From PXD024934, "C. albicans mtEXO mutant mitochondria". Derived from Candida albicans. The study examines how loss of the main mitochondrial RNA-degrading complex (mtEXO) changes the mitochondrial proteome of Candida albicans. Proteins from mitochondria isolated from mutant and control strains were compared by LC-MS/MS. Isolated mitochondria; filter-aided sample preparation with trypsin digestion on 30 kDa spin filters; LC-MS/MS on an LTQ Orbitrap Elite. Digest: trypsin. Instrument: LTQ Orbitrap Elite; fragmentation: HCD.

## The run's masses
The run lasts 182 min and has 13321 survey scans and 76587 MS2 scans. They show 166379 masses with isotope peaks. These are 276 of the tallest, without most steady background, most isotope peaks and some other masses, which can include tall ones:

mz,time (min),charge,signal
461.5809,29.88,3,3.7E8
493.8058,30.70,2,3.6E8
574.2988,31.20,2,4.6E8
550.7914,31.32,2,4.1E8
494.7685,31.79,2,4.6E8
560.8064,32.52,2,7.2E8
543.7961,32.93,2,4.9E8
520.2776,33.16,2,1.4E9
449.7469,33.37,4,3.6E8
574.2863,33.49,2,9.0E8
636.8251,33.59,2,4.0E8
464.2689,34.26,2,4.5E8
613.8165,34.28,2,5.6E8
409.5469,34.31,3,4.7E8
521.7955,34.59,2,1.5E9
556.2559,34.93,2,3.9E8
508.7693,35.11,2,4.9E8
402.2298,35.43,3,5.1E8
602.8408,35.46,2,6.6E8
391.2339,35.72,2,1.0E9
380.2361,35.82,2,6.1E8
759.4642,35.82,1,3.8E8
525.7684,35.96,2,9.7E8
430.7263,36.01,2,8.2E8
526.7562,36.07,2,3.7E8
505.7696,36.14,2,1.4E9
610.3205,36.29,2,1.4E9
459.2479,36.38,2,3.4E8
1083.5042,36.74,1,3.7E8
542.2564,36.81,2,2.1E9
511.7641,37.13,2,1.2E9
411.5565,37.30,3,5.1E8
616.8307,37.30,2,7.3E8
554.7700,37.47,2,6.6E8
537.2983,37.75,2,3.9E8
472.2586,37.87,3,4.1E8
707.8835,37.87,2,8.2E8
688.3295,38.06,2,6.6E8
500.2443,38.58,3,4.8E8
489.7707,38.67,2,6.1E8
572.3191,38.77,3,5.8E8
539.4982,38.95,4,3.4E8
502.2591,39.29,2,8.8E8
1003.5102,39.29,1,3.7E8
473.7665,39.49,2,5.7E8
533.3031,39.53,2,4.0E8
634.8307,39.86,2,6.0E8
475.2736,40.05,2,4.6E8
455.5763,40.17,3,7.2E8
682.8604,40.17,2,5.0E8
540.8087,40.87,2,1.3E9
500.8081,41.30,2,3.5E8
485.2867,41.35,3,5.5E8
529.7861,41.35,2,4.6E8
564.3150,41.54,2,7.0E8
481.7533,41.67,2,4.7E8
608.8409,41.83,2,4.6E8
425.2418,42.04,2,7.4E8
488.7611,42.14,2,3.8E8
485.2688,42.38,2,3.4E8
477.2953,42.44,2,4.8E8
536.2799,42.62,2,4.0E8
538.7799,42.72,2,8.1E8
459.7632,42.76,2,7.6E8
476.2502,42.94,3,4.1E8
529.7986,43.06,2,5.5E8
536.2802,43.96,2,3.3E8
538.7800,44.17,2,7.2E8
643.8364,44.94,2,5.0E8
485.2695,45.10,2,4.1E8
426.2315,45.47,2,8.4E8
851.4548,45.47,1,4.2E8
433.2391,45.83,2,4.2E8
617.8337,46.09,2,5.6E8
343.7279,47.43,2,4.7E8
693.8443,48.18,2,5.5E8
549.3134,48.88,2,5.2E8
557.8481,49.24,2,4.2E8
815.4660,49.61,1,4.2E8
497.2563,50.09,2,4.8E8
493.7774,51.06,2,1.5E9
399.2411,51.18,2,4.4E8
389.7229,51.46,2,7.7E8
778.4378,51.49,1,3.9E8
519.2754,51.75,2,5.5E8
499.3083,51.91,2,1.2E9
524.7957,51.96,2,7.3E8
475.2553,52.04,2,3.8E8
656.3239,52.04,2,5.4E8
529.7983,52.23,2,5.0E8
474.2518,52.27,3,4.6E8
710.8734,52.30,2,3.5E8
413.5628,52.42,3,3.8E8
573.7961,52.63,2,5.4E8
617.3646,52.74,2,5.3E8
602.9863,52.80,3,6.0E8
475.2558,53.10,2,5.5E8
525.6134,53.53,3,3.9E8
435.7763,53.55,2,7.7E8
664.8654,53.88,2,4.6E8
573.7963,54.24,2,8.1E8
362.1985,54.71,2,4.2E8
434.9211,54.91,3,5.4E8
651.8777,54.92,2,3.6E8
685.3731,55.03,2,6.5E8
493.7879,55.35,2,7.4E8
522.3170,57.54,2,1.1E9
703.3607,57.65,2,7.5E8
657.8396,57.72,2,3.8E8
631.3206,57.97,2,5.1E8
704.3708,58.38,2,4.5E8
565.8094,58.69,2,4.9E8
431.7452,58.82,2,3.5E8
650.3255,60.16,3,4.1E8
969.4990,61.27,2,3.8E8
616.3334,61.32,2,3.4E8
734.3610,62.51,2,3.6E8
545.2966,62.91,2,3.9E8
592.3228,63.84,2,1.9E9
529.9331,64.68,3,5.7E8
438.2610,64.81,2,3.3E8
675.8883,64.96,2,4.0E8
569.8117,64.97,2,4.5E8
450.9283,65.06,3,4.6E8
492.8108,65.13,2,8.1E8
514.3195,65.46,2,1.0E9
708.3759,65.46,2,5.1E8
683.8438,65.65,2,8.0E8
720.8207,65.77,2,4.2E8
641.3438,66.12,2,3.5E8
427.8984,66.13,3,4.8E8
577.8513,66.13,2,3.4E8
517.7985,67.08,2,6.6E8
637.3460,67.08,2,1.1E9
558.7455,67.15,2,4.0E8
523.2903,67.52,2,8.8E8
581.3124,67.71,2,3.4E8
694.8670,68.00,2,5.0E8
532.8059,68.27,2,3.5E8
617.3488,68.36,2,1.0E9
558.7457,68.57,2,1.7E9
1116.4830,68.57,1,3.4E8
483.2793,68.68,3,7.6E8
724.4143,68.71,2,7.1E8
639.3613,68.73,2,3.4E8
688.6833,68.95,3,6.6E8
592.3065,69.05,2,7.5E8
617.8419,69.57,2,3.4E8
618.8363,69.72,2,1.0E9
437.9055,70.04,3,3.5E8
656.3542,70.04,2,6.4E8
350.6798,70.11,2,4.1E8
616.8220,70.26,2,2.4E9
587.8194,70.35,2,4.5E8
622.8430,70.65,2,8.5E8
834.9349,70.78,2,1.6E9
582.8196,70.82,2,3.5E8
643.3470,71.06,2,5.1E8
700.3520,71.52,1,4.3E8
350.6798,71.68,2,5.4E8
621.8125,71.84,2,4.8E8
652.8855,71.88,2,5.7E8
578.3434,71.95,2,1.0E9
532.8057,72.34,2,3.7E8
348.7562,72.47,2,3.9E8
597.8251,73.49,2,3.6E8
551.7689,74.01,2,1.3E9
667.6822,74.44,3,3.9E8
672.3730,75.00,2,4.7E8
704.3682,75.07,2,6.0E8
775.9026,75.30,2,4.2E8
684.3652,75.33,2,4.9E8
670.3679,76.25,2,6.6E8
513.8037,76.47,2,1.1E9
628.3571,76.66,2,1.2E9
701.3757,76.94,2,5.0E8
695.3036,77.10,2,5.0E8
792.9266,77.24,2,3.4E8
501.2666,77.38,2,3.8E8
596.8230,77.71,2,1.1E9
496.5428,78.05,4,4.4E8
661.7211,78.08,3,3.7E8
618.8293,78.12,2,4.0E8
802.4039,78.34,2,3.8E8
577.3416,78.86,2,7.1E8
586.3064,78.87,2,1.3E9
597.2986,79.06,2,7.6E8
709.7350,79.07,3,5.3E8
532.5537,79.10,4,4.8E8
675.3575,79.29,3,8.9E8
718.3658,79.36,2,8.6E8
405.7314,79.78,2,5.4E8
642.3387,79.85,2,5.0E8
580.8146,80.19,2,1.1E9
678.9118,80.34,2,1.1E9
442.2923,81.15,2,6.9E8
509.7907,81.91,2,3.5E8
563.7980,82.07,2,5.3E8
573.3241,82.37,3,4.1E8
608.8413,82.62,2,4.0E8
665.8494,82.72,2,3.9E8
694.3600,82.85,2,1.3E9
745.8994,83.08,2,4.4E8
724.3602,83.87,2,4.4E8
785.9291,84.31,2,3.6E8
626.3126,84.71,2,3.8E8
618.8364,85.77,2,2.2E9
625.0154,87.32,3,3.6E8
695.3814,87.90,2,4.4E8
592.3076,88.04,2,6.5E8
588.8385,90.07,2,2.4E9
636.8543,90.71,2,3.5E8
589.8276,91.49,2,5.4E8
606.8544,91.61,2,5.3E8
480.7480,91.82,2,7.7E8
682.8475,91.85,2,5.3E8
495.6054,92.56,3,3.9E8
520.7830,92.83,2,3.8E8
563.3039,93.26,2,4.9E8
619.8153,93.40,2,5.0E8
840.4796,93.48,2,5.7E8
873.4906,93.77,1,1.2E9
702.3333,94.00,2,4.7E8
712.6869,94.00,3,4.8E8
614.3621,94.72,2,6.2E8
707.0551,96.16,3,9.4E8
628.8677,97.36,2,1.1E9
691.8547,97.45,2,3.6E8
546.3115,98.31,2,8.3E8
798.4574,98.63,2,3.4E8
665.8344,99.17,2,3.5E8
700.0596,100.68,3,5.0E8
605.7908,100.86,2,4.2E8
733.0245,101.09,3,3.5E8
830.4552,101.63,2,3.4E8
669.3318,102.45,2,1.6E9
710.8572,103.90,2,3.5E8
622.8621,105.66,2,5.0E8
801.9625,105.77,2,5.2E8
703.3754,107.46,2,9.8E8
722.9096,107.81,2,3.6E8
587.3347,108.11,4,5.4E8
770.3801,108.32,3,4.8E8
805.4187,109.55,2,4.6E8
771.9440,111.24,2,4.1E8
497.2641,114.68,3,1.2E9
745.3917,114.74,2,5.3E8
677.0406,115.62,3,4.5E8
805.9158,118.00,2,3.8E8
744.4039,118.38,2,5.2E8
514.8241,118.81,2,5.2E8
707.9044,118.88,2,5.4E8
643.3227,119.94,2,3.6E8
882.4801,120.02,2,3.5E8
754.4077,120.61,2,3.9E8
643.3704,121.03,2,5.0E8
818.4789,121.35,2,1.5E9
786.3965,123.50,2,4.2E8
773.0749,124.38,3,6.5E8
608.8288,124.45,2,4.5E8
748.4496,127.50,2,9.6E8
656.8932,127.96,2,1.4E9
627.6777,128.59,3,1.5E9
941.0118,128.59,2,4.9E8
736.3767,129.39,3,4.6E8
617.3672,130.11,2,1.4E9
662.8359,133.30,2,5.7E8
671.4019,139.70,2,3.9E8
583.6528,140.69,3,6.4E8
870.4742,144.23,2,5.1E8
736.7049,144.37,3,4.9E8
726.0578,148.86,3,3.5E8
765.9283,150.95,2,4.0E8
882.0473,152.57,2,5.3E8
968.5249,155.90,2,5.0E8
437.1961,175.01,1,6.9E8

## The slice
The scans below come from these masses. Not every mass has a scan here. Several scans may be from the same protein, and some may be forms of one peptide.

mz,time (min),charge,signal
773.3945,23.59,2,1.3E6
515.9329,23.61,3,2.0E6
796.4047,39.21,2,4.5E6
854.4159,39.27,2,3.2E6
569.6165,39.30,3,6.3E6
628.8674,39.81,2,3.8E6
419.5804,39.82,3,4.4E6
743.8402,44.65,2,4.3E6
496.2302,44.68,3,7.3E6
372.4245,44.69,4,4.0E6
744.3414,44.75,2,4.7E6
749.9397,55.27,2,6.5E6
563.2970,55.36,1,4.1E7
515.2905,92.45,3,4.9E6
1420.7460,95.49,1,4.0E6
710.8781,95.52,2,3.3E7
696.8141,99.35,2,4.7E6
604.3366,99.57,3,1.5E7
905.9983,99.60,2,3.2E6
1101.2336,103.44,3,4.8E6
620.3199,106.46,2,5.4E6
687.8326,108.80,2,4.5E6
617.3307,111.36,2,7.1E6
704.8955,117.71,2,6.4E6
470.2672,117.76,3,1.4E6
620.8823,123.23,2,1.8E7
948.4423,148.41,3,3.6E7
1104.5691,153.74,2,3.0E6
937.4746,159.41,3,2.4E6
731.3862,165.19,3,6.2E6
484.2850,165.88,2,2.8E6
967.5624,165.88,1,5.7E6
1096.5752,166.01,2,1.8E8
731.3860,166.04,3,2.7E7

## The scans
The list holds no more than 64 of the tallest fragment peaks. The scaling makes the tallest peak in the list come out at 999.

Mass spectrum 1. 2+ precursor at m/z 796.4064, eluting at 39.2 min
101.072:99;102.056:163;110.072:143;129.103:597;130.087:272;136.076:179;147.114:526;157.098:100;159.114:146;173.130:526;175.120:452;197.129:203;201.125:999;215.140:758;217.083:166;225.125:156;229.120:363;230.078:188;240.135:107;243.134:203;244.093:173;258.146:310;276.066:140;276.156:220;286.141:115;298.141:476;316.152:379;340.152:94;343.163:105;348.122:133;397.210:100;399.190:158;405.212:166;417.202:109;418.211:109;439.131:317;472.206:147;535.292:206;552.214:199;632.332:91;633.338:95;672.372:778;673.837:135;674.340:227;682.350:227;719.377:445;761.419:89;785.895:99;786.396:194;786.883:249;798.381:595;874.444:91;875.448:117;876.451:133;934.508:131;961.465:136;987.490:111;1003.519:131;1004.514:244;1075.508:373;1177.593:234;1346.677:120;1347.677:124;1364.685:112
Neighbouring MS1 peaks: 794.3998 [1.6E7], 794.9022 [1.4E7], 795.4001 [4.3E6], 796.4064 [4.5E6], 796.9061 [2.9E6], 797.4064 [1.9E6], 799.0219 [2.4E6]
Candidate: DISVNESKPSPYQK
Certainty: high, 99%
Other contenders: nothing close
Protein: Sphingoid long-chain base transporter RSB1 (RTA3, A0A1D8PHN5)
Ions assigned: y1 (147.114) | y4 (535.292) | y6 (719.377) | y8 (934.508) | y10 (1177.593) | y12^2 (682.350) | b2 (229.120) | b3 (316.152) | y1-18 (129.103) | y1-17 (130.087) | y2-17 (258.146) | y12-17 (1346.677) | y12-17^2 (673.837) | b3-18 (298.141) | b4-18 (397.210) | a2 (201.125) | internal VNE (343.163) | immonium Q (101.072) | immonium E (102.056) | immonium Y (136.076) | y12-17+i (1347.677)
Looks chimeric with: TVDTVNSSDPAVTER [z=2] - y1 (175.120) | y3 (405.212) | b4 (417.202) | y6 (672.372) | y9 (961.465) | y10 (1075.508)

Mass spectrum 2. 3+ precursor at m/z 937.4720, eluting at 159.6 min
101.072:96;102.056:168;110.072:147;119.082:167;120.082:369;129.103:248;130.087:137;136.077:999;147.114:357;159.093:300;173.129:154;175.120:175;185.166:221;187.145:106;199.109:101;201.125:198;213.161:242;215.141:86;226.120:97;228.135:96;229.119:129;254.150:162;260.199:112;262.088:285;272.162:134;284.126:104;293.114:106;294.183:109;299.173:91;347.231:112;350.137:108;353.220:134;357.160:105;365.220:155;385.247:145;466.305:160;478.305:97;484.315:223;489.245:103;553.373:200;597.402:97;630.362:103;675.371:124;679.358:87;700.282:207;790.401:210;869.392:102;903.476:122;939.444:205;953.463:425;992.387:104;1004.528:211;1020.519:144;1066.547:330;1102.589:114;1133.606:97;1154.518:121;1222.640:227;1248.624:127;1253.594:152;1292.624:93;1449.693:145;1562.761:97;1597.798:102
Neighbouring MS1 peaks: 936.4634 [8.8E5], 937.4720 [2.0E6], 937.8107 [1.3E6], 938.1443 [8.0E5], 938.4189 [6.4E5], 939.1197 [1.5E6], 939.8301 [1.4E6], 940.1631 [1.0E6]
Candidate: LVISALPGESEAEYEGVLYDAEQSLK
Certainty: fairly high, 90%
Other contenders: nothing close
Protein: Uncharacterized protein (CAALFM_CR09330CA, A0A1D8PTZ1)
Ions assigned: y1 (147.114) | y2 (260.199) | y3 (347.231) | y6 (675.371) | y7 (790.401) | y8 (953.463) | y9 (1066.547) | y11 (1222.640) | b2 (213.161) | b5 (484.315) | b6 (597.402) | y1-18 (129.103) | y1-17 (130.087) | b5-18 (466.305) | a2 (185.166) | internal ISA-18 (254.150) | internal ISA (272.162) | internal PGE (284.126) | internal YEG (350.137) | internal ISAL (385.247) | immonium Q (101.072) | immonium E (102.056) | immonium Y (136.077)

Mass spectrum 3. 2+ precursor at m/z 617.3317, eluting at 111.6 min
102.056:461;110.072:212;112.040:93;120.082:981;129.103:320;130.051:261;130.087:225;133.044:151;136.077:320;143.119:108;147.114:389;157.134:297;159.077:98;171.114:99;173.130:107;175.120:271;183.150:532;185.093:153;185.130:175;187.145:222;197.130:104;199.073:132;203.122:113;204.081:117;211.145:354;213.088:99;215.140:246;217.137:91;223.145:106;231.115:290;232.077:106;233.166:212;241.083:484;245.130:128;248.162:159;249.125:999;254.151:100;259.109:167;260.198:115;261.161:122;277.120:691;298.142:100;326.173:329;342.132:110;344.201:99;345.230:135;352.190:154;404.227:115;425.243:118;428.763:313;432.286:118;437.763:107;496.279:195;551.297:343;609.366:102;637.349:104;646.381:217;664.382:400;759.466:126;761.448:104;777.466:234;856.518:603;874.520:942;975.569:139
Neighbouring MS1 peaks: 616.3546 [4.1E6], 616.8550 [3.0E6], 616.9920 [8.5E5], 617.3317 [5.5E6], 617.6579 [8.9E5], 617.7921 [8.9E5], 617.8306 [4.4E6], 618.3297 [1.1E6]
Candidate: (+42.01)-SETPLLFQTR
Certainty: high, 99%
Other contenders: nothing close
Protein: CBS domain-containing protein (CAALFM_C207080CA, Q59Z37)
Ions assigned: y1 (175.120) | y3 (404.227) | y4 (551.297) | y5 (664.382) | y6 (777.466) | y7 (874.520) | y7^2 (437.763) | y8 (975.569) | b1 (130.051) | y7-18^2 (428.763) | b2-18 (241.083) | b3-18 (342.132) | a1 (102.056) | immonium F (120.082)
Looks chimeric with: EFVPLDVALTK [z=2] - y1 (147.114) | y2 (248.162) | b2 (277.120) | y4 (432.286) | y6 (646.381) | y7 (759.466) | y8 (856.518)

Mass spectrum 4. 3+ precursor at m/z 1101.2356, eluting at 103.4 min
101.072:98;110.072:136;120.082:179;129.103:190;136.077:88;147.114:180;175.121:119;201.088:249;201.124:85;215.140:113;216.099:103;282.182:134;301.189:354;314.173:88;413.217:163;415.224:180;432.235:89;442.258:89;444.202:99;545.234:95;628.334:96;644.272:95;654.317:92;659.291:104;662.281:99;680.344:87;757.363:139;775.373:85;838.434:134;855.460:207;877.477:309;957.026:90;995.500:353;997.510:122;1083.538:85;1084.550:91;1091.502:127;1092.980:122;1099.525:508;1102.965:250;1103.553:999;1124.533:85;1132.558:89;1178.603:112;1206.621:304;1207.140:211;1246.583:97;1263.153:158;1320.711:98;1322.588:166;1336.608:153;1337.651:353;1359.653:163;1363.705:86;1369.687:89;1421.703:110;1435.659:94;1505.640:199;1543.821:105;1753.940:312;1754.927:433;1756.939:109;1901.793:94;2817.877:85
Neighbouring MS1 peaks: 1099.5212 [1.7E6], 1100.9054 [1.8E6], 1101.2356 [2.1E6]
Candidate: AELTC(+57.02)SIIGESQTGVPIAIINHPSGNNIHEK at M+2
Certainty: fairly high, 90%
Other contenders: nothing close
Protein: Uncharacterized protein (CAALFM_CR09330CA, A0A1D8PTZ1)
Ions assigned: y1 (147.114) | y3 (413.217) | y9 (995.500) | y10 (1132.558) | y11 (1246.583) | y12^2 (680.344) | y14 (1543.821) | y16 (1753.940) | y16^2 (877.477) | y23^2 (1206.621) | y24^2 (1263.153) | b2 (201.088) | b3 (314.173) | b4 (415.224) | b6 (662.281) | b7 (775.373) | y1-18 (129.103) | b6-18 (644.272) | b7-18 (757.363) | internal PIA (282.182) | immonium Q (101.072) | immonium H (110.072)

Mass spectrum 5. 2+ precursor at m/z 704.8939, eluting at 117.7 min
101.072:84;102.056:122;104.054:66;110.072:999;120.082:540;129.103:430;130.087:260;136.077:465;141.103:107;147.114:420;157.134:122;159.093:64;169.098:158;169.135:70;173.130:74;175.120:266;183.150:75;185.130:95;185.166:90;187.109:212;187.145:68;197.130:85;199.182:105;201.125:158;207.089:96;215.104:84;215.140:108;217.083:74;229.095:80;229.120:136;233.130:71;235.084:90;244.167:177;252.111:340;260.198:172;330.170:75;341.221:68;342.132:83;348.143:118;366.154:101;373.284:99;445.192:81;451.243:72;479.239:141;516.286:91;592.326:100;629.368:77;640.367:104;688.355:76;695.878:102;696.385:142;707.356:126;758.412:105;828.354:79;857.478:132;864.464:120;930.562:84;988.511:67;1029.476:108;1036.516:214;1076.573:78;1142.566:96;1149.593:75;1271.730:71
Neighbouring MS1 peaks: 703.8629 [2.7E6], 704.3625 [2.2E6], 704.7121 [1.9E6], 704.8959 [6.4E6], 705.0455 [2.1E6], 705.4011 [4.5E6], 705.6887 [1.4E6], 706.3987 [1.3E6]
Candidate: HNNIIDTLDLLK
Certainty: high, 99%
Other contenders: nothing close
Protein: non-specific serine/threonine protein kinase (CAALFM_CR06040WA, A0A1D8PT49)
Ions assigned: y1 (147.114) | y2 (260.198) | y3 (373.284) | y8 (930.562) | y11 (1271.730) | b2 (252.111) | b3 (366.154) | b4 (479.239) | b5 (592.326) | b6 (707.356) | b9 (1036.516) | b10 (1149.593) | y1-18 (129.103) | y1-17 (130.087) | b2-17 (235.084) | b3-18 (348.143) | a4 (451.243) | prec-17^2 (696.385) | internal IDT (330.170) | internal NII (341.221) | internal DTLD (445.192) | immonium H (110.072)
Looks chimeric with: KITEESPEDLIVEIGGSAPK [z=3] - y2 (244.167) | y7 (629.368) | b6 (688.355) | y8 (758.412) | y9 (857.478) | b9 (1029.476) | b10 (1142.566)

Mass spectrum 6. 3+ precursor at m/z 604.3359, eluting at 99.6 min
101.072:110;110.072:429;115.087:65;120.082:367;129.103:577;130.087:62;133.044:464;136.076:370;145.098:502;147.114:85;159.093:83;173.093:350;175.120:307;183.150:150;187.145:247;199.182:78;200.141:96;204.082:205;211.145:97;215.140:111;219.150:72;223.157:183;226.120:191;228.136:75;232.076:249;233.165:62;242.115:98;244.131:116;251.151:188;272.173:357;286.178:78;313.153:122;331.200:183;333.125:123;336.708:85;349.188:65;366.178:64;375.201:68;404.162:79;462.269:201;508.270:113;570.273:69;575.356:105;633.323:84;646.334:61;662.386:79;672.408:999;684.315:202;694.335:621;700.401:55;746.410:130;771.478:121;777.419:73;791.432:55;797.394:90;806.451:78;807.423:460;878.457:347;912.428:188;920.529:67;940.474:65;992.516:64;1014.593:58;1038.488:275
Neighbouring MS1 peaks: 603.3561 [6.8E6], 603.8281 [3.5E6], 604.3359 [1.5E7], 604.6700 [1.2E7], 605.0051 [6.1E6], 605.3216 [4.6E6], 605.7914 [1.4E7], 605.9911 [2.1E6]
Candidate: HLDFGNIDKVPLSSLR
Certainty: high, 99%
Other contenders: nothing close
Protein: Uncharacterized protein (CAALFM_CR09330CA, A0A1D8PTZ1)
Ions assigned: y1 (175.120) | y4 (462.269) | y5 (575.356) | y6 (672.408) | y6^2 (336.708) | y7 (771.478) | y9 (1014.593) | b2 (251.151) | b3 (366.178) | b5 (570.273) | b6 (684.315) | b7 (797.394) | b8 (912.428) | a2 (223.157) | immonium H (110.072) | immonium F (120.082)

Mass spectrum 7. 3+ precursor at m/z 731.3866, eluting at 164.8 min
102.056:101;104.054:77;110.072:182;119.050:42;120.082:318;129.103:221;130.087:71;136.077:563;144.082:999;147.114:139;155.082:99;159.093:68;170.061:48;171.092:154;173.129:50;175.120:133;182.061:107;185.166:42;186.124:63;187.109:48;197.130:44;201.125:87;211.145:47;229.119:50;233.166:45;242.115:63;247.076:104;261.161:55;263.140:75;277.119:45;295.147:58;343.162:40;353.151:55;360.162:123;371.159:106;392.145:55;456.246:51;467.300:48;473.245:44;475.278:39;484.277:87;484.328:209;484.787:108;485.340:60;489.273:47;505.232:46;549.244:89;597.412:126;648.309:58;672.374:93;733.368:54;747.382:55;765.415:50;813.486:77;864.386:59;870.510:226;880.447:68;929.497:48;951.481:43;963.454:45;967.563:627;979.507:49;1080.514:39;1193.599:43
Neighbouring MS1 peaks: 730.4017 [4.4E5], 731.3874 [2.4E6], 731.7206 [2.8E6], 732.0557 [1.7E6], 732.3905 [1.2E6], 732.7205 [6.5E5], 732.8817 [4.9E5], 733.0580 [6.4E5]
Candidate: MDILFEDVYVPGSEIPVLR
Certainty: high, 99%
Other contenders: nothing close
Protein: Pyruvate dehydrogenase E1 component subunit alpha (PDA1, Q5A0Z9)
Ions assigned: y1 (175.120) | y4 (484.328) | y5 (597.412) | y7 (813.486) | y8 (870.510) | y9 (967.563) | b2 (247.076) | b3 (360.162) | b4 (473.245) | b7 (864.386) | b8 (963.454) | y4-17 (467.300) | y9-18^2 (475.278) | internal PG (155.082) | internal VP (197.130) | internal DI-28 (201.125) | internal IP (211.145) | internal DI (229.119) | internal LF-28 (233.166) | internal PGS (242.115) | internal LF (261.161) | internal VY (263.140) | internal FE (277.119) | internal PGSE (371.159) | internal FED (392.145) | internal DILF (489.273) | internal LFED (505.232) | immonium E (102.056) | immonium M (104.054) | immonium F (120.082) | immonium Y (136.077)

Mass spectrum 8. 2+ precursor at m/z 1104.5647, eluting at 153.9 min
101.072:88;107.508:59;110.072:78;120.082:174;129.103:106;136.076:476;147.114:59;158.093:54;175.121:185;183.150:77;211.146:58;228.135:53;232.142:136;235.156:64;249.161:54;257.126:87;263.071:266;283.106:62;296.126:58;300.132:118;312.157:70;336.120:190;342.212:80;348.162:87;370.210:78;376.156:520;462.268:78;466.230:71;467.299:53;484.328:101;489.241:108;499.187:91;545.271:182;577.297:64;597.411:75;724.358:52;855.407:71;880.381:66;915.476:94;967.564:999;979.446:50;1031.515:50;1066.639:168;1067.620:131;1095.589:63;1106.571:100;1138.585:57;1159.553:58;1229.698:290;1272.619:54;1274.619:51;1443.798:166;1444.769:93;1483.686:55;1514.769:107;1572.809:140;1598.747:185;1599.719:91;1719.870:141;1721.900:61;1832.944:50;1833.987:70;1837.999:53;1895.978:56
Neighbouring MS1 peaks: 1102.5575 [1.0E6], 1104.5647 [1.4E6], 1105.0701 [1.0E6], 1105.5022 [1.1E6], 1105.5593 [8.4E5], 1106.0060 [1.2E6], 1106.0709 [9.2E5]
Relative to scan 7, the neutral mass is about 15.98 Da heavier. The peaks in common include scan 7's y1, y4, y5 and y9. Moved by the same mass: scan 7's b7 to 880.381, b8 to 979.446.
Candidate: M(+15.99)DILFEDVYVPGSEIPVLR
Certainty: fairly high, 90%
Other contenders: nothing close
Protein: Pyruvate dehydrogenase E1 component subunit alpha (PDA1, Q5A0Z9)
Ions assigned: y1 (175.121) | y4 (484.328) | y5 (597.411) | y9 (967.564) | y10 (1066.639) | y11 (1229.698) | y13 (1443.798) | b2 (263.071) | b3 (376.156) | b4 (489.241) | b7 (880.381) | b8 (979.446) | y1-17 (158.093) | y4-17 (467.299) | b3-64 (312.157) | a3 (348.162) | internal IP-28 (183.150) | internal IP (211.146) | immonium F (120.082) | immonium Y (136.076)

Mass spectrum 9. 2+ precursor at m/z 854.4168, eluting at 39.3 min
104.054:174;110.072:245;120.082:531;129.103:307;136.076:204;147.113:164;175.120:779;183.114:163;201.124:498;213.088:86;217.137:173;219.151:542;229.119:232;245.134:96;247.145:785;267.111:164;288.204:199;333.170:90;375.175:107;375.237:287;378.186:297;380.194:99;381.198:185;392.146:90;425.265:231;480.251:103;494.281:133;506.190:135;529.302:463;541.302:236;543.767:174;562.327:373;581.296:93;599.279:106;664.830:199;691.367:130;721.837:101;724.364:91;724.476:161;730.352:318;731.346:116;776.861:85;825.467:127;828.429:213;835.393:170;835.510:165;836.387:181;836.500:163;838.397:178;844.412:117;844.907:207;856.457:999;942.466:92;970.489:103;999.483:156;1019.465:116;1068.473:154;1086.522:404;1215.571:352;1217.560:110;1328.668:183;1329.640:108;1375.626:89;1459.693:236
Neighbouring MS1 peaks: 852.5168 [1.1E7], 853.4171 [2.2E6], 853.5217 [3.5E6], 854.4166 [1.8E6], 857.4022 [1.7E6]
Candidate: FVMLESGNHEHHLR at M+2
Certainty: fairly high, 90%
Other contenders: nothing close
Protein: non-specific serine/threonine protein kinase (CAALFM_CR06040WA, A0A1D8PT49)
Ions assigned: y1 (175.120) | y2 (288.204) | y3 (425.265) | y4 (562.327) | y5 (691.367) | y6 (828.429) | y7 (942.466) | y8 (999.483) | y9 (1086.522) | y9^2 (543.767) | y10 (1215.571) | y11 (1328.668) | y11^2 (664.830) | y12 (1459.693) | y12^2 (730.352) | b2 (247.145) | b3 (378.186) | y10-18^2 (599.279) | y12-17^2 (721.837) | a2 (219.151) | prec-18^2 (844.412) | prec-17^2 (844.907) | internal ML-28 (217.137) | internal ML (245.134) | internal HE (267.111) | immonium M (104.054) | immonium H (110.072) | immonium F (120.082)

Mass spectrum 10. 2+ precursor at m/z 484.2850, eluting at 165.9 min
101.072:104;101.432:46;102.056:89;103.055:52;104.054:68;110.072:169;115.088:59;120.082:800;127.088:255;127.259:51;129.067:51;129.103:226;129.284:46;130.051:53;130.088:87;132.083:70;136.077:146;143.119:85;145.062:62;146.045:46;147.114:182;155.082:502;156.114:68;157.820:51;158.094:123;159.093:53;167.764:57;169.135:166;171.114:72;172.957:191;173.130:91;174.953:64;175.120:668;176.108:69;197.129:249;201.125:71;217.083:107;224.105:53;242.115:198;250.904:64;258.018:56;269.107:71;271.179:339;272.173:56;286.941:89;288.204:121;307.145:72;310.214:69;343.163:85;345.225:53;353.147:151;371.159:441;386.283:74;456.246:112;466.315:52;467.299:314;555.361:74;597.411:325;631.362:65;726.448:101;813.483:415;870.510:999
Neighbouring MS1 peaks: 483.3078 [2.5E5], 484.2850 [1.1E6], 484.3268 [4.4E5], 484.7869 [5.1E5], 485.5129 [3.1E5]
Against scan 7, this peptide measures about 1224.58 Da lighter. Recurring here: scan 7's y1, y5, y7 and y8.
Candidate: PGSEIPVLR
Certainty: high, 99%
Other contenders: nothing close
Protein: Pyruvate dehydrogenase E1 component subunit alpha (PDA1, Q5A0Z9)
Ions assigned: y1 (175.120) | y2 (288.204) | y5 (597.411) | y6 (726.448) | y7 (813.483) | y8 (870.510) | b2 (155.082) | b3 (242.115) | b4 (371.159) | y1-17 (158.094) | y2-17 (271.179) | y4-18 (466.315) | y4-17 (467.299) | b3-18 (224.105) | b4-18 (353.147) | a2 (127.088) | a4 (343.163) | internal GS (145.062) | internal PV-28 (169.135) | internal PV (197.129) | internal SE (217.083) | internal IPV (310.214) | immonium E (102.056)

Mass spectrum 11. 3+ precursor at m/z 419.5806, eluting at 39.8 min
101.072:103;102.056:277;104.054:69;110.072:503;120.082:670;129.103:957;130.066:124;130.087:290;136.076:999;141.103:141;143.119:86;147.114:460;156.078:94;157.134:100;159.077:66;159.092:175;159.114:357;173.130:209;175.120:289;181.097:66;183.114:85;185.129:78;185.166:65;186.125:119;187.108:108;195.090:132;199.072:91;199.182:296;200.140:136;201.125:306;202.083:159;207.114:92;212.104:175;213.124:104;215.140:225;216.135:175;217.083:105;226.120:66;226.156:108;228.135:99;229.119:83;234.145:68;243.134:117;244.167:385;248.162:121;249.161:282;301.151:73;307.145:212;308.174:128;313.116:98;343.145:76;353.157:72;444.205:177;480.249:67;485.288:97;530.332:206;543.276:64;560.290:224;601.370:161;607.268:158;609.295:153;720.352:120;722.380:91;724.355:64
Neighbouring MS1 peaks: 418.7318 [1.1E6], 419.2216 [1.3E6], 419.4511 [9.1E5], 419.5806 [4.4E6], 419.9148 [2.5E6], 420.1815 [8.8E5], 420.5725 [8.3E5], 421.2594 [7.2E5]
Candidate: LESVNLAASKPK
Certainty: high, 99%
Other contenders: nothing close
Protein: Uncharacterized protein (CAALFM_CR09330CA, A0A1D8PTZ1)
Ions assigned: y1 (147.114) | y2 (244.167) | y5 (530.332) | y6 (601.370) | b2 (243.134) | b5 (543.276) | y1-18 (129.103) | y1-17 (130.087) | y2-18 (226.156) | a2 (215.140) | immonium E (102.056)

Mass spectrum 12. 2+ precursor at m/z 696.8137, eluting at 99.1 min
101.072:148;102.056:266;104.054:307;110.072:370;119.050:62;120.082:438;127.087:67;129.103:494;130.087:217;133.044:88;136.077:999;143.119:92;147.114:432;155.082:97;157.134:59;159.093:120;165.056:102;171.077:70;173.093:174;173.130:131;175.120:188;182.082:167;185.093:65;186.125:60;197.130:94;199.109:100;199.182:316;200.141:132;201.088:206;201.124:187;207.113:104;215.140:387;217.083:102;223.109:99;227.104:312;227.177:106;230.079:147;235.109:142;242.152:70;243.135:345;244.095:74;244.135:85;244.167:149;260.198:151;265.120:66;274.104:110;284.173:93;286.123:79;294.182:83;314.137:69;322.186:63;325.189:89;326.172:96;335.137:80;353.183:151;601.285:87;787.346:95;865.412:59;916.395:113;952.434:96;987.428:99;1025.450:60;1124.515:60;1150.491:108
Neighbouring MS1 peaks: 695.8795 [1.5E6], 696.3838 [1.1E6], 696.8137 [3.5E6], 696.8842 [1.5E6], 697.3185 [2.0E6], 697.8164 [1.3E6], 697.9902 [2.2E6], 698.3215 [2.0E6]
Candidate: LEYAEADC(+57.02)FFK
Certainty: high, 99%
Other contenders: nothing close
Protein: non-specific serine/threonine protein kinase (CAALFM_CR06040WA, A0A1D8PT49)
Ions assigned: y1 (147.114) | y2 (294.182) | y4 (601.285) | y6 (787.346) | y7 (916.395) | y8 (987.428) | y9 (1150.491) | b2 (243.135) | y1-18 (129.103) | y1-17 (130.087) | a2 (215.140) | immonium E (102.056) | immonium F (120.082) | immonium C(cam) (133.044) | immonium Y (136.077)

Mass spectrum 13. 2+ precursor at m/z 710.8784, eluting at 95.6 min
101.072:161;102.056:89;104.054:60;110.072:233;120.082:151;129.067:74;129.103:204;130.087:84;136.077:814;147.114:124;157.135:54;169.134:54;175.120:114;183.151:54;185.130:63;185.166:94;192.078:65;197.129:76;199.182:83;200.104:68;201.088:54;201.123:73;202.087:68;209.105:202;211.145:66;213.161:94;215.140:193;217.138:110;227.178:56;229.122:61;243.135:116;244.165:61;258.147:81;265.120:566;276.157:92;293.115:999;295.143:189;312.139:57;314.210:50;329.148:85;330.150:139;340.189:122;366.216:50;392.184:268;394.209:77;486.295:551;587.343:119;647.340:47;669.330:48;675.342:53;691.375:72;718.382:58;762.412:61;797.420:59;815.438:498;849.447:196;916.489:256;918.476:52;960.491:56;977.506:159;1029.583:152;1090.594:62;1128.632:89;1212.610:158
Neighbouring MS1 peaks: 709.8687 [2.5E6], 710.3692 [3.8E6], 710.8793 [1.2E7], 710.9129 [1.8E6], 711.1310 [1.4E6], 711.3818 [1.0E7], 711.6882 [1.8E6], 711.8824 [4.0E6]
Candidate: YEVLTPMTPLEK
Certainty: high, 99%
Other contenders: nothing close
Protein: CBS domain-containing protein (CAALFM_C207080CA, Q59Z37)
Ions assigned: y1 (147.114) | y2 (276.157) | y4 (486.295) | y5 (587.343) | y6 (718.382) | y7 (815.438) | y8 (916.489) | y10 (1128.632) | b2 (293.115) | b3 (392.184) | y1-18 (129.103) | y1-17 (130.087) | y2-18 (258.147) | y7-18 (797.420) | a2 (265.120) | internal PL-28 (183.151) | internal VL-28 (185.166) | internal LT-18 (197.129) | internal EV-28 (201.123) | internal PL (211.145) | internal VL (213.161) | internal LT (215.140) | internal EV (229.122) | internal LE (243.135) | internal TPM-18 (312.139) | internal VLT (314.210) | internal TPM (330.150) | internal PLE (340.189) | internal PMTPLE (669.330) | immonium E (102.056) | immonium M (104.054) | immonium Y (136.077)

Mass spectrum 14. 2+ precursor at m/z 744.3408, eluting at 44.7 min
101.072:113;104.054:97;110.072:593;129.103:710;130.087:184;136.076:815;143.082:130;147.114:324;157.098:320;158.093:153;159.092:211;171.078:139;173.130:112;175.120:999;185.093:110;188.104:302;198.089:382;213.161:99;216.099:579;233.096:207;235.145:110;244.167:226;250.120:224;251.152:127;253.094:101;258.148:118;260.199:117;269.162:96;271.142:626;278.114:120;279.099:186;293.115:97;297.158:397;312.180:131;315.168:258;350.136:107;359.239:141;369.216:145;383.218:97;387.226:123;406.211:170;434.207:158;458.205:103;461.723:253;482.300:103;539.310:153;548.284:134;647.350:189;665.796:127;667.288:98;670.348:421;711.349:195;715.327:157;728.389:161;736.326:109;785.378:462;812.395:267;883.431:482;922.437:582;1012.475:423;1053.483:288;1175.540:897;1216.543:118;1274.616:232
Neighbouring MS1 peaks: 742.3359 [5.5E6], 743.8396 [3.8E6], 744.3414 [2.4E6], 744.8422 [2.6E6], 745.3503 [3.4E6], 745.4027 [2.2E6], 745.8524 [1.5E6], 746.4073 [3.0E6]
Candidate: GVNYMHDMGVAHR at M+1
Certainty: high, 99%
Other contenders: nothing close
Protein: non-specific serine/threonine protein kinase (CAALFM_CR06040WA, A0A1D8PT49)
Ions assigned: y1 (175.120) | y2 (312.180) | y3 (383.218) | y5 (539.310) | y6 (670.348) | y7 (785.378) | y8 (922.437) | y8^2 (461.723) | y9 (1053.483) | y10 (1216.543) | y11^2 (665.796) | y12^2 (715.327) | b2 (157.098) | b3 (271.142) | b4 (434.207) | y1-17 (158.093) | a2 (129.103) | a4 (406.211) | internal NY-28 (250.120) | internal HD (253.094) | internal NY (278.114) | immonium M (104.054) | immonium H (110.072) | immonium Y (136.076)

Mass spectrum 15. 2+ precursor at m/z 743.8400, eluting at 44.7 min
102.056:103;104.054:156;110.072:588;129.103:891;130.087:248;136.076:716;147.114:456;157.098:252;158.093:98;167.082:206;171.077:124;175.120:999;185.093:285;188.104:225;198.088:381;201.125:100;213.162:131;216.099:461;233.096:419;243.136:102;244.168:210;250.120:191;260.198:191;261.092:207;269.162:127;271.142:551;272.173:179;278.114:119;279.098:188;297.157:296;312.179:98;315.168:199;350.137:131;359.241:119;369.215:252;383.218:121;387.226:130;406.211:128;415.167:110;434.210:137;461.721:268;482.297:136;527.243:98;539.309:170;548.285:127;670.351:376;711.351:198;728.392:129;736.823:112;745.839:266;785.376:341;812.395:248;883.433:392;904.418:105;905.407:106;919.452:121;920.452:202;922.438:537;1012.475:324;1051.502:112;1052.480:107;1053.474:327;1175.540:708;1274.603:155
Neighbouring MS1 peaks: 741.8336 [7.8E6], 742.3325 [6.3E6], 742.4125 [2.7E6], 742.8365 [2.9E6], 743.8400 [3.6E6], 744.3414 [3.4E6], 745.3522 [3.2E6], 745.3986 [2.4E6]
Candidate: GVNYMHDMGVAHR
Certainty: high, 99%
Other contenders: nothing close
Protein: non-specific serine/threonine protein kinase (CAALFM_CR06040WA, A0A1D8PT49)
Ions assigned: y1 (175.120) | y2 (312.179) | y3 (383.218) | y5 (539.309) | y6 (670.351) | y7 (785.376) | y8 (922.438) | y8^2 (461.721) | y9 (1053.474) | y9^2 (527.243) | b2 (157.098) | b3 (271.142) | b4 (434.210) | y1-17 (158.093) | y8-18 (904.418) | y8-17 (905.407) | a2 (129.103) | a4 (406.211) | internal NY-28 (250.120) | internal NY (278.114) | immonium M (104.054) | immonium H (110.072) | immonium Y (136.076)

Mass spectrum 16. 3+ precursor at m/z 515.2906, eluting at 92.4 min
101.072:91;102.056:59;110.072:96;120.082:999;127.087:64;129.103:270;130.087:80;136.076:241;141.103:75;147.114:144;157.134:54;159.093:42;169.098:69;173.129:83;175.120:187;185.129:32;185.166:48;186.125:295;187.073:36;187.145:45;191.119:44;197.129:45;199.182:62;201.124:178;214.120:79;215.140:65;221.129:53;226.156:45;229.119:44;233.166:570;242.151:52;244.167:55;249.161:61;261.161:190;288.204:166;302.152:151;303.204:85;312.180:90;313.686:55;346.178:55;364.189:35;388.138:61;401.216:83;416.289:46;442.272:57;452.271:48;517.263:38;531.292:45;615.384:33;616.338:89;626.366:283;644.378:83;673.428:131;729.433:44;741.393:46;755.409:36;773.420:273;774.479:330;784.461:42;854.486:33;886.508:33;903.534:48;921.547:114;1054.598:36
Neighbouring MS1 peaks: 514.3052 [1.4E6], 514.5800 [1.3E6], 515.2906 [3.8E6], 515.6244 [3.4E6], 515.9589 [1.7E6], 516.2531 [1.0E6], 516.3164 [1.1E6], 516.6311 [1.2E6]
Candidate: NVIYSILDPKPER
Certainty: high, 99%
Other contenders: nothing close
Protein: non-specific serine/threonine protein kinase (CAALFM_CR06040WA, A0A1D8PT49)
Ions assigned: y1 (175.120) | y3 (401.216) | y5 (626.366) | y5^2 (313.686) | y6 (741.393) | y7 (854.486) | y9 (1054.598) | b2 (214.120) | a2 (186.125) | immonium E (102.056) | immonium Y (136.076)

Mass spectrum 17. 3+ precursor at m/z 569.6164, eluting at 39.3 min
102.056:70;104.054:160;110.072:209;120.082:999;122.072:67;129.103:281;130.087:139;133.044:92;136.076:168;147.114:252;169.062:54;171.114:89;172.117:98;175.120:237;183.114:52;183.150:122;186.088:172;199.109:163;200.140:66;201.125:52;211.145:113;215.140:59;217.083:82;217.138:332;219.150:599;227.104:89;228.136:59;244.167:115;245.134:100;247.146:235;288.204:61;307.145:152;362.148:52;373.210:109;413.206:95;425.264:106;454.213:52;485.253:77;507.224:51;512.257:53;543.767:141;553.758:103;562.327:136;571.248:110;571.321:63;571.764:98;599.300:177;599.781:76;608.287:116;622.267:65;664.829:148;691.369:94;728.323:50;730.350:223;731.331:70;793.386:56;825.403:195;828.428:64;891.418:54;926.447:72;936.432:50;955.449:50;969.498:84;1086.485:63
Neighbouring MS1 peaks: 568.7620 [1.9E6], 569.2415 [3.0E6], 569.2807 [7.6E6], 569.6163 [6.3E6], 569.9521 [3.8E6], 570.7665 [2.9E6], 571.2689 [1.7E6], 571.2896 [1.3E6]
Candidate: FVMLESGNHEHHLR at M+1
Certainty: high, 99%
Other contenders: nothing close
Protein: non-specific serine/threonine protein kinase (CAALFM_CR06040WA, A0A1D8PT49)
Ions assigned: y1 (175.120) | y2 (288.204) | y3 (425.264) | y4 (562.327) | y5 (691.369) | y6 (828.428) | y9^2 (543.767) | y10^2 (608.287) | y11^2 (664.829) | y12^2 (730.350) | b2 (247.146) | a2 (219.150) | internal ES (217.083) | internal ML-28 (217.138) | internal ML (245.134) | immonium E (102.056) | immonium M (104.054) | immonium H (110.072) | immonium F (120.082)

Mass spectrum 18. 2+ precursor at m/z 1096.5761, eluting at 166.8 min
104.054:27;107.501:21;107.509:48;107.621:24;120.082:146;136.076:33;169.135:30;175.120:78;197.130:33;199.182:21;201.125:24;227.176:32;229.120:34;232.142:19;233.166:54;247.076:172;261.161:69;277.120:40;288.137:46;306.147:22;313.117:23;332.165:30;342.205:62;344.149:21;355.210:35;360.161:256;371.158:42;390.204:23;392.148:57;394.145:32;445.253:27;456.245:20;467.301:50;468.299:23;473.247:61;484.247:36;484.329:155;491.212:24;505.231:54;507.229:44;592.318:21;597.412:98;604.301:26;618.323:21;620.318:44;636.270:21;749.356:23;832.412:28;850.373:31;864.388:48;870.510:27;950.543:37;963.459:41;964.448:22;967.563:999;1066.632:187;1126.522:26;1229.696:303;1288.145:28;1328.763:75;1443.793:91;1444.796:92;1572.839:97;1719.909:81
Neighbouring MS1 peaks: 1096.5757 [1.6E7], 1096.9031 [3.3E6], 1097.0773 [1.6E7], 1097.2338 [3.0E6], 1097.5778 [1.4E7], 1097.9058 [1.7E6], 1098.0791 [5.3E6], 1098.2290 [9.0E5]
The same neutral mass as scan 7, in a different charge state, but 2 min later. Shared peaks include that scan's b4, b7, b8, y1, y4, y5, y8 and y9.
Candidate: MDILFEDVYVPGSEIPVLR
Certainty: high, 99%
Other contenders: nothing close
Protein: Pyruvate dehydrogenase E1 component subunit alpha (PDA1, Q5A0Z9)
Ions assigned: y1 (175.120) | y4 (484.329) | y5 (597.412) | y8 (870.510) | y9 (967.563) | y10 (1066.632) | y11 (1229.696) | y12 (1328.763) | y13 (1443.793) | y14 (1572.839) | y15 (1719.909) | b2 (247.076) | b3 (360.161) | b4 (473.247) | b5 (620.318) | b6 (749.356) | b7 (864.388) | b8 (963.459) | b9 (1126.522) | y4-17 (467.301) | y9-17 (950.543) | a3 (332.165) | a4 (445.253) | a5 (592.318) | internal VP-28 (169.135) | internal VP (197.130) | internal IL-28 (199.182) | internal DI-28 (201.125) | internal IL (227.176) | internal DI (229.120) | internal LF-28 (233.166) | internal LF (261.161) | internal FE (277.120) | internal DIL (342.205) | internal EDV (344.149) | internal PGSE (371.158) | internal LFE (390.204) | internal FED (392.148) | internal PGSEI (484.247) | internal LFED (505.231) | immonium M (104.054) | immonium F (120.082) | immonium Y (136.076) | y13+i (1444.796)

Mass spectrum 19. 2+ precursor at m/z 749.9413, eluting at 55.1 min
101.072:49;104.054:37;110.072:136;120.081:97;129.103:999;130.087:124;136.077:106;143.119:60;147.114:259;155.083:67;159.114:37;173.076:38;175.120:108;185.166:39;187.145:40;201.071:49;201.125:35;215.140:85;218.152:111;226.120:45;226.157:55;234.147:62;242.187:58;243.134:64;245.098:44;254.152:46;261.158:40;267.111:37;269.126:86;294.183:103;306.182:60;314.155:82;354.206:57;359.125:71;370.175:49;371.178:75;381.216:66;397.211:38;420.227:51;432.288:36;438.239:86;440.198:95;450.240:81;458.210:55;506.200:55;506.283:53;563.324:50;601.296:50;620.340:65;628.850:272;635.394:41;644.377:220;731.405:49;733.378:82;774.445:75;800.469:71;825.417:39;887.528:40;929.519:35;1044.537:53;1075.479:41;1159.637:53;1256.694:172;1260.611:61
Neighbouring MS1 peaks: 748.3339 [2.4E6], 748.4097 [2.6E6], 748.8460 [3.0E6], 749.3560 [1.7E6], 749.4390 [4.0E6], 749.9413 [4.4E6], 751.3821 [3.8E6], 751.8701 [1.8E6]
Candidate: LKPGNTIENVTIAK at M+1
Certainty: high, 99%
Other contenders: nothing close
Protein: Uncharacterized protein (CAALFM_CR09330CA, A0A1D8PTZ1)
Ions assigned: y1 (147.114) | y2 (218.152) | y4 (432.288) | y7 (774.445) | y8 (887.528) | y11 (1159.637) | y12 (1256.694) | y12^2 (628.850) | b2 (242.187) | y1-18 (129.103) | y1-17 (130.087) | y2-17 (201.125) | y12-17^2 (620.340) | b7-17^2 (354.206) | internal PGN (269.126) | internal PGNT (370.175)

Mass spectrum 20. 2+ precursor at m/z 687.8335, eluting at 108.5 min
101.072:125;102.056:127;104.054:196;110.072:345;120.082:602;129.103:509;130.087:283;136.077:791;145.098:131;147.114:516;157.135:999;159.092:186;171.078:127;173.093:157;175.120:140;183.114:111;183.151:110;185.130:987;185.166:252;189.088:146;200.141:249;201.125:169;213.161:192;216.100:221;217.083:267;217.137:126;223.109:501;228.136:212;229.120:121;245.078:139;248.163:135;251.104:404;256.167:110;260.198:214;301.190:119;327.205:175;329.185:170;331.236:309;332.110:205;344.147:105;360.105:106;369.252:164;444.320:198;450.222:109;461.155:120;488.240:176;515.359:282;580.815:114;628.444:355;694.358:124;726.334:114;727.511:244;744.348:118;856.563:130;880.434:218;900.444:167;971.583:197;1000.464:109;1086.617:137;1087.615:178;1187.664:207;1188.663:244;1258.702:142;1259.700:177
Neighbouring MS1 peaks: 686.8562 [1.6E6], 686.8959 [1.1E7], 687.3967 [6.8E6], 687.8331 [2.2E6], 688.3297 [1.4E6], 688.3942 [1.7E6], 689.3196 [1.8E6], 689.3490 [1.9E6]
Candidate: SYMIWFNQSAK
Certainty: fairly high, 90%
Other contenders: nothing close
Protein: CBS domain-containing protein (CAALFM_C207080CA, Q59Z37)
Ions assigned: y1 (147.114) | y6 (694.358) | y7 (880.434) | b2 (251.104) | y1-18 (129.103) | y1-17 (130.087) | y2-18 (200.141) | y2-17 (201.125) | a2 (223.109) | immonium Q (101.072) | immonium M (104.054) | immonium F (120.082) | immonium Y (136.077) | immonium W (159.092)
Looks chimeric with: IATDDEVLALAIK [z=2] - b2 (185.130) | y2 (260.198) | y3 (331.236) | y4 (444.320) | y6 (628.444) | y7 (727.511) | y9 (971.583)

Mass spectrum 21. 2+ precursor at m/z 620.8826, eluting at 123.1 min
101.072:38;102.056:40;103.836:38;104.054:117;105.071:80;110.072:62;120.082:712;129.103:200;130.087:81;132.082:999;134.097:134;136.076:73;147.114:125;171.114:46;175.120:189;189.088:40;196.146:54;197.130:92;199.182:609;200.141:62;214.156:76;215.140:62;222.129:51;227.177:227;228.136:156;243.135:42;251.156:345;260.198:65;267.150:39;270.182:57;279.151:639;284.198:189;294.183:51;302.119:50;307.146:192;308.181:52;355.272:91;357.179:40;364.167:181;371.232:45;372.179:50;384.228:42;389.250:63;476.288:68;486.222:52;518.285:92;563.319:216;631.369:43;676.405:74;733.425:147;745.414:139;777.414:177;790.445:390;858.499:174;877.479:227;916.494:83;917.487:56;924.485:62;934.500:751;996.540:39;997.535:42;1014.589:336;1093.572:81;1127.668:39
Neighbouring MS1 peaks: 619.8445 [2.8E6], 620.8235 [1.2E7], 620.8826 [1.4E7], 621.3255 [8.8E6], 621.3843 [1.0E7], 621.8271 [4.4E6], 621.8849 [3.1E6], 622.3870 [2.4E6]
Candidate: LLGVINIEELK
Certainty: high, 99%
Other contenders: nothing close
Protein: CBS domain-containing protein (CAALFM_C207080CA, Q59Z37)
Ions assigned: y1 (147.114) | y2 (260.198) | y4 (518.285) | y5 (631.369) | y6 (745.414) | y7 (858.499) | y9 (1014.589) | y10 (1127.668) | b2 (227.177) | b3 (284.198) | y1-18 (129.103) | y1-17 (130.087) | y3-18 (371.232) | a2 (199.182) | internal LGV (270.182) | internal NIE (357.179) | internal IEE (372.179) | internal GVIN (384.228) | internal NIEE (486.222) | immonium E (102.056)

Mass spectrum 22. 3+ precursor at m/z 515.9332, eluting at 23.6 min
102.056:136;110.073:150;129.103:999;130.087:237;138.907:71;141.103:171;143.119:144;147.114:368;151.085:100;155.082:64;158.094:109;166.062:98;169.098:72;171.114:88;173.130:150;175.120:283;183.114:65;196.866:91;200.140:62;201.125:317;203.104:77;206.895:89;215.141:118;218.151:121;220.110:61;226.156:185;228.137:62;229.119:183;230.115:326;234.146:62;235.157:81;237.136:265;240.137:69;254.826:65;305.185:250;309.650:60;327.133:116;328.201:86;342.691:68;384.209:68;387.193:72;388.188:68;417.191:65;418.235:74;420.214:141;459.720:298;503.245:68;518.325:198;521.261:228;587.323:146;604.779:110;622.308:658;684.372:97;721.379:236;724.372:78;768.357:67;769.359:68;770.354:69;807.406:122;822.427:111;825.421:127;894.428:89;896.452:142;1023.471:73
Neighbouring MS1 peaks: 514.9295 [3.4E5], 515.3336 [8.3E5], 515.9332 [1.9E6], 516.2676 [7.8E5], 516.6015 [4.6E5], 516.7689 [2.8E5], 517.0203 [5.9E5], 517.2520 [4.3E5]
Candidate: APKPNDTTVTTDSAK
Certainty: high, 99%
Other contenders: nothing close
Protein: Uncharacterized protein (CAALFM_CR09330CA, A0A1D8PTZ1)
Ions assigned: y1 (147.114) | y2 (218.151) | y3 (305.185) | y4 (420.214) | y5 (521.261) | y6 (622.308) | y7 (721.379) | y8 (822.427) | b2 (169.098) | b7 (724.372) | b8 (825.421) | y1-18 (129.103) | y1-17 (130.087) | y2-18 (200.140) | y2-17 (201.125) | y5-18 (503.245) | b2-18 (151.085) | b8-18 (807.406) | a2 (141.103) | internal PND (327.133)

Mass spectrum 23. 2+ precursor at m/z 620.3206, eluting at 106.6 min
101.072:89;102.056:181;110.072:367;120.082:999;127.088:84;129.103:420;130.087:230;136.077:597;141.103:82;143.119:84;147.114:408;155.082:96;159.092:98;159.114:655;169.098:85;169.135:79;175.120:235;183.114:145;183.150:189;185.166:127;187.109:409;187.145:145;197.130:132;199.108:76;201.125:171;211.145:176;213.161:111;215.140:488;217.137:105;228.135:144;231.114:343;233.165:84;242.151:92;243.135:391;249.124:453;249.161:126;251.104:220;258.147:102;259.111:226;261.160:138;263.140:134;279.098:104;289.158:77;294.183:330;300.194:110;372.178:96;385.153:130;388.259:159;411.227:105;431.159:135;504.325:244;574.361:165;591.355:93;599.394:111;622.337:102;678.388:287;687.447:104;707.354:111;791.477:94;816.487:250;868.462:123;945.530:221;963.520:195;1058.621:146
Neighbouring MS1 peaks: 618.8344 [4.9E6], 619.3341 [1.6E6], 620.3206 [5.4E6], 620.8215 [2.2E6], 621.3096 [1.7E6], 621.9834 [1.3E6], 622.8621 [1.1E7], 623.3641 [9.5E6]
Candidate: EFGDISSPIFK
Certainty: high, 99%
Other contenders: nothing close
Protein: Uncharacterized protein (CAALFM_CR09330CA, A0A1D8PTZ1)
Ions assigned: y1 (147.114) | y2 (294.183) | y4 (504.325) | y5 (591.355) | y6 (678.388) | y7 (791.477) | y9 (963.520) | y1-18 (129.103) | y1-17 (130.087) | y9-18 (945.530) | b2-18 (259.111) | b4-18 (431.159) | a1 (102.056) | a2 (249.124) | immonium F (120.082)

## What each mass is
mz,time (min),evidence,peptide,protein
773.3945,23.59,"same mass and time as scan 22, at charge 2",APKPNDTTVTTDSAK,Uncharacterized protein (A0A1D8PTZ1)
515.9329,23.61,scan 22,APKPNDTTVTTDSAK,Uncharacterized protein (A0A1D8PTZ1)
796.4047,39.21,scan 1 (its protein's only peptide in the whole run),DISVNESKPSPYQK,RTA3 (rests on one peptide)
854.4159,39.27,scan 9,FVMLESGNHEHHLR at M+2,non-specific serine/threonine protein kinase (A0A1D8PT49)
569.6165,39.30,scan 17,FVMLESGNHEHHLR at M+1,non-specific serine/threonine protein kinase (A0A1D8PT49)
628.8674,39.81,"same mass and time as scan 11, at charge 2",LESVNLAASKPK,Uncharacterized protein (A0A1D8PTZ1)
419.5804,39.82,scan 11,LESVNLAASKPK,Uncharacterized protein (A0A1D8PTZ1)
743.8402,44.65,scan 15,GVNYMHDMGVAHR,non-specific serine/threonine protein kinase (A0A1D8PT49)
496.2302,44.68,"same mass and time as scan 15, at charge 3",GVNYMHDMGVAHR,non-specific serine/threonine protein kinase (A0A1D8PT49)
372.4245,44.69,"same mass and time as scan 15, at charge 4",GVNYMHDMGVAHR,non-specific serine/threonine protein kinase (A0A1D8PT49)
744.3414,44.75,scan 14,GVNYMHDMGVAHR at M+1,non-specific serine/threonine protein kinase (A0A1D8PT49)
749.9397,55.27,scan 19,LKPGNTIENVTIAK at M+1,Uncharacterized protein (A0A1D8PTZ1)
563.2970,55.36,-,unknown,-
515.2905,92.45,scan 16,NVIYSILDPKPER,non-specific serine/threonine protein kinase (A0A1D8PT49)
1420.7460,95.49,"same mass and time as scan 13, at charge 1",YEVLTPMTPLEK,CBS domain-containing protein (Q59Z37)
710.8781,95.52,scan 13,YEVLTPMTPLEK,CBS domain-containing protein (Q59Z37)
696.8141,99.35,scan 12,LEYAEADC(+57.02)FFK,non-specific serine/threonine protein kinase (A0A1D8PT49)
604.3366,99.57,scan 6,HLDFGNIDKVPLSSLR,Uncharacterized protein (A0A1D8PTZ1)
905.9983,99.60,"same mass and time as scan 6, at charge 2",HLDFGNIDKVPLSSLR,Uncharacterized protein (A0A1D8PTZ1)
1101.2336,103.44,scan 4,AELTC(+57.02)SIIGESQTGVPIAIINHPSGNNIHEK at M+2,Uncharacterized protein (A0A1D8PTZ1)
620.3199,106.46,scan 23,EFGDISSPIFK,Uncharacterized protein (A0A1D8PTZ1)
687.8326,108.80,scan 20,SYMIWFNQSAK,CBS domain-containing protein (Q59Z37)
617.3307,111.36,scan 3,(+42.01)-SETPLLFQTR,CBS domain-containing protein (Q59Z37)
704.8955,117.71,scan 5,HNNIIDTLDLLK,non-specific serine/threonine protein kinase (A0A1D8PT49)
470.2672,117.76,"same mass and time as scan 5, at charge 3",HNNIIDTLDLLK,non-specific serine/threonine protein kinase (A0A1D8PT49)
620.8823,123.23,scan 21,LLGVINIEELK,CBS domain-containing protein (Q59Z37)
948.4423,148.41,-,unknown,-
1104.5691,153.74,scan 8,M(+15.99)DILFEDVYVPGSEIPVLR,PDA1
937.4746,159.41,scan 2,LVISALPGESEAEYEGVLYDAEQSLK,Uncharacterized protein (A0A1D8PTZ1)
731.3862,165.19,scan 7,MDILFEDVYVPGSEIPVLR,PDA1
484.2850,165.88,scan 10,PGSEIPVLR,PDA1
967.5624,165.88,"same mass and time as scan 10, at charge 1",PGSEIPVLR,PDA1
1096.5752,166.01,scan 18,MDILFEDVYVPGSEIPVLR,PDA1
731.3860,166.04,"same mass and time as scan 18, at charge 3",MDILFEDVYVPGSEIPVLR,PDA1

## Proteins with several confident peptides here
- Scans 2, 4, 6, 11, 19, 22 and 23: 7 peptides of Uncharacterized protein (CAALFM_CR09330CA, A0A1D8PTZ1). These scans cover residues 72-82, 220-250, 308-321, 348-362, 640-651, 748-763 and 813-838 of its 901 residues.
- Scans 3, 13, 20 and 21: 4 peptides of CBS domain-containing protein (CAALFM_C207080CA, Q59Z37). These scans cover residues 2-11, 60-70, 87-97 and 127-138 of its 179 residues.
- Scans 5, 9, 12, 14, 15, 16 and 17: 5 peptides of non-specific serine/threonine protein kinase (CAALFM_CR06040WA, A0A1D8PT49). These scans cover residues 216-229, 402-413, 441-451, 456-468 and 586-598 of its 630 residues.
- Scans 7, 8, 10 and 18: 2 peptides of Pyruvate dehydrogenase E1 component subunit alpha (PDA1, Q5A0Z9). These scans cover residues 363-381 of its 401 residues.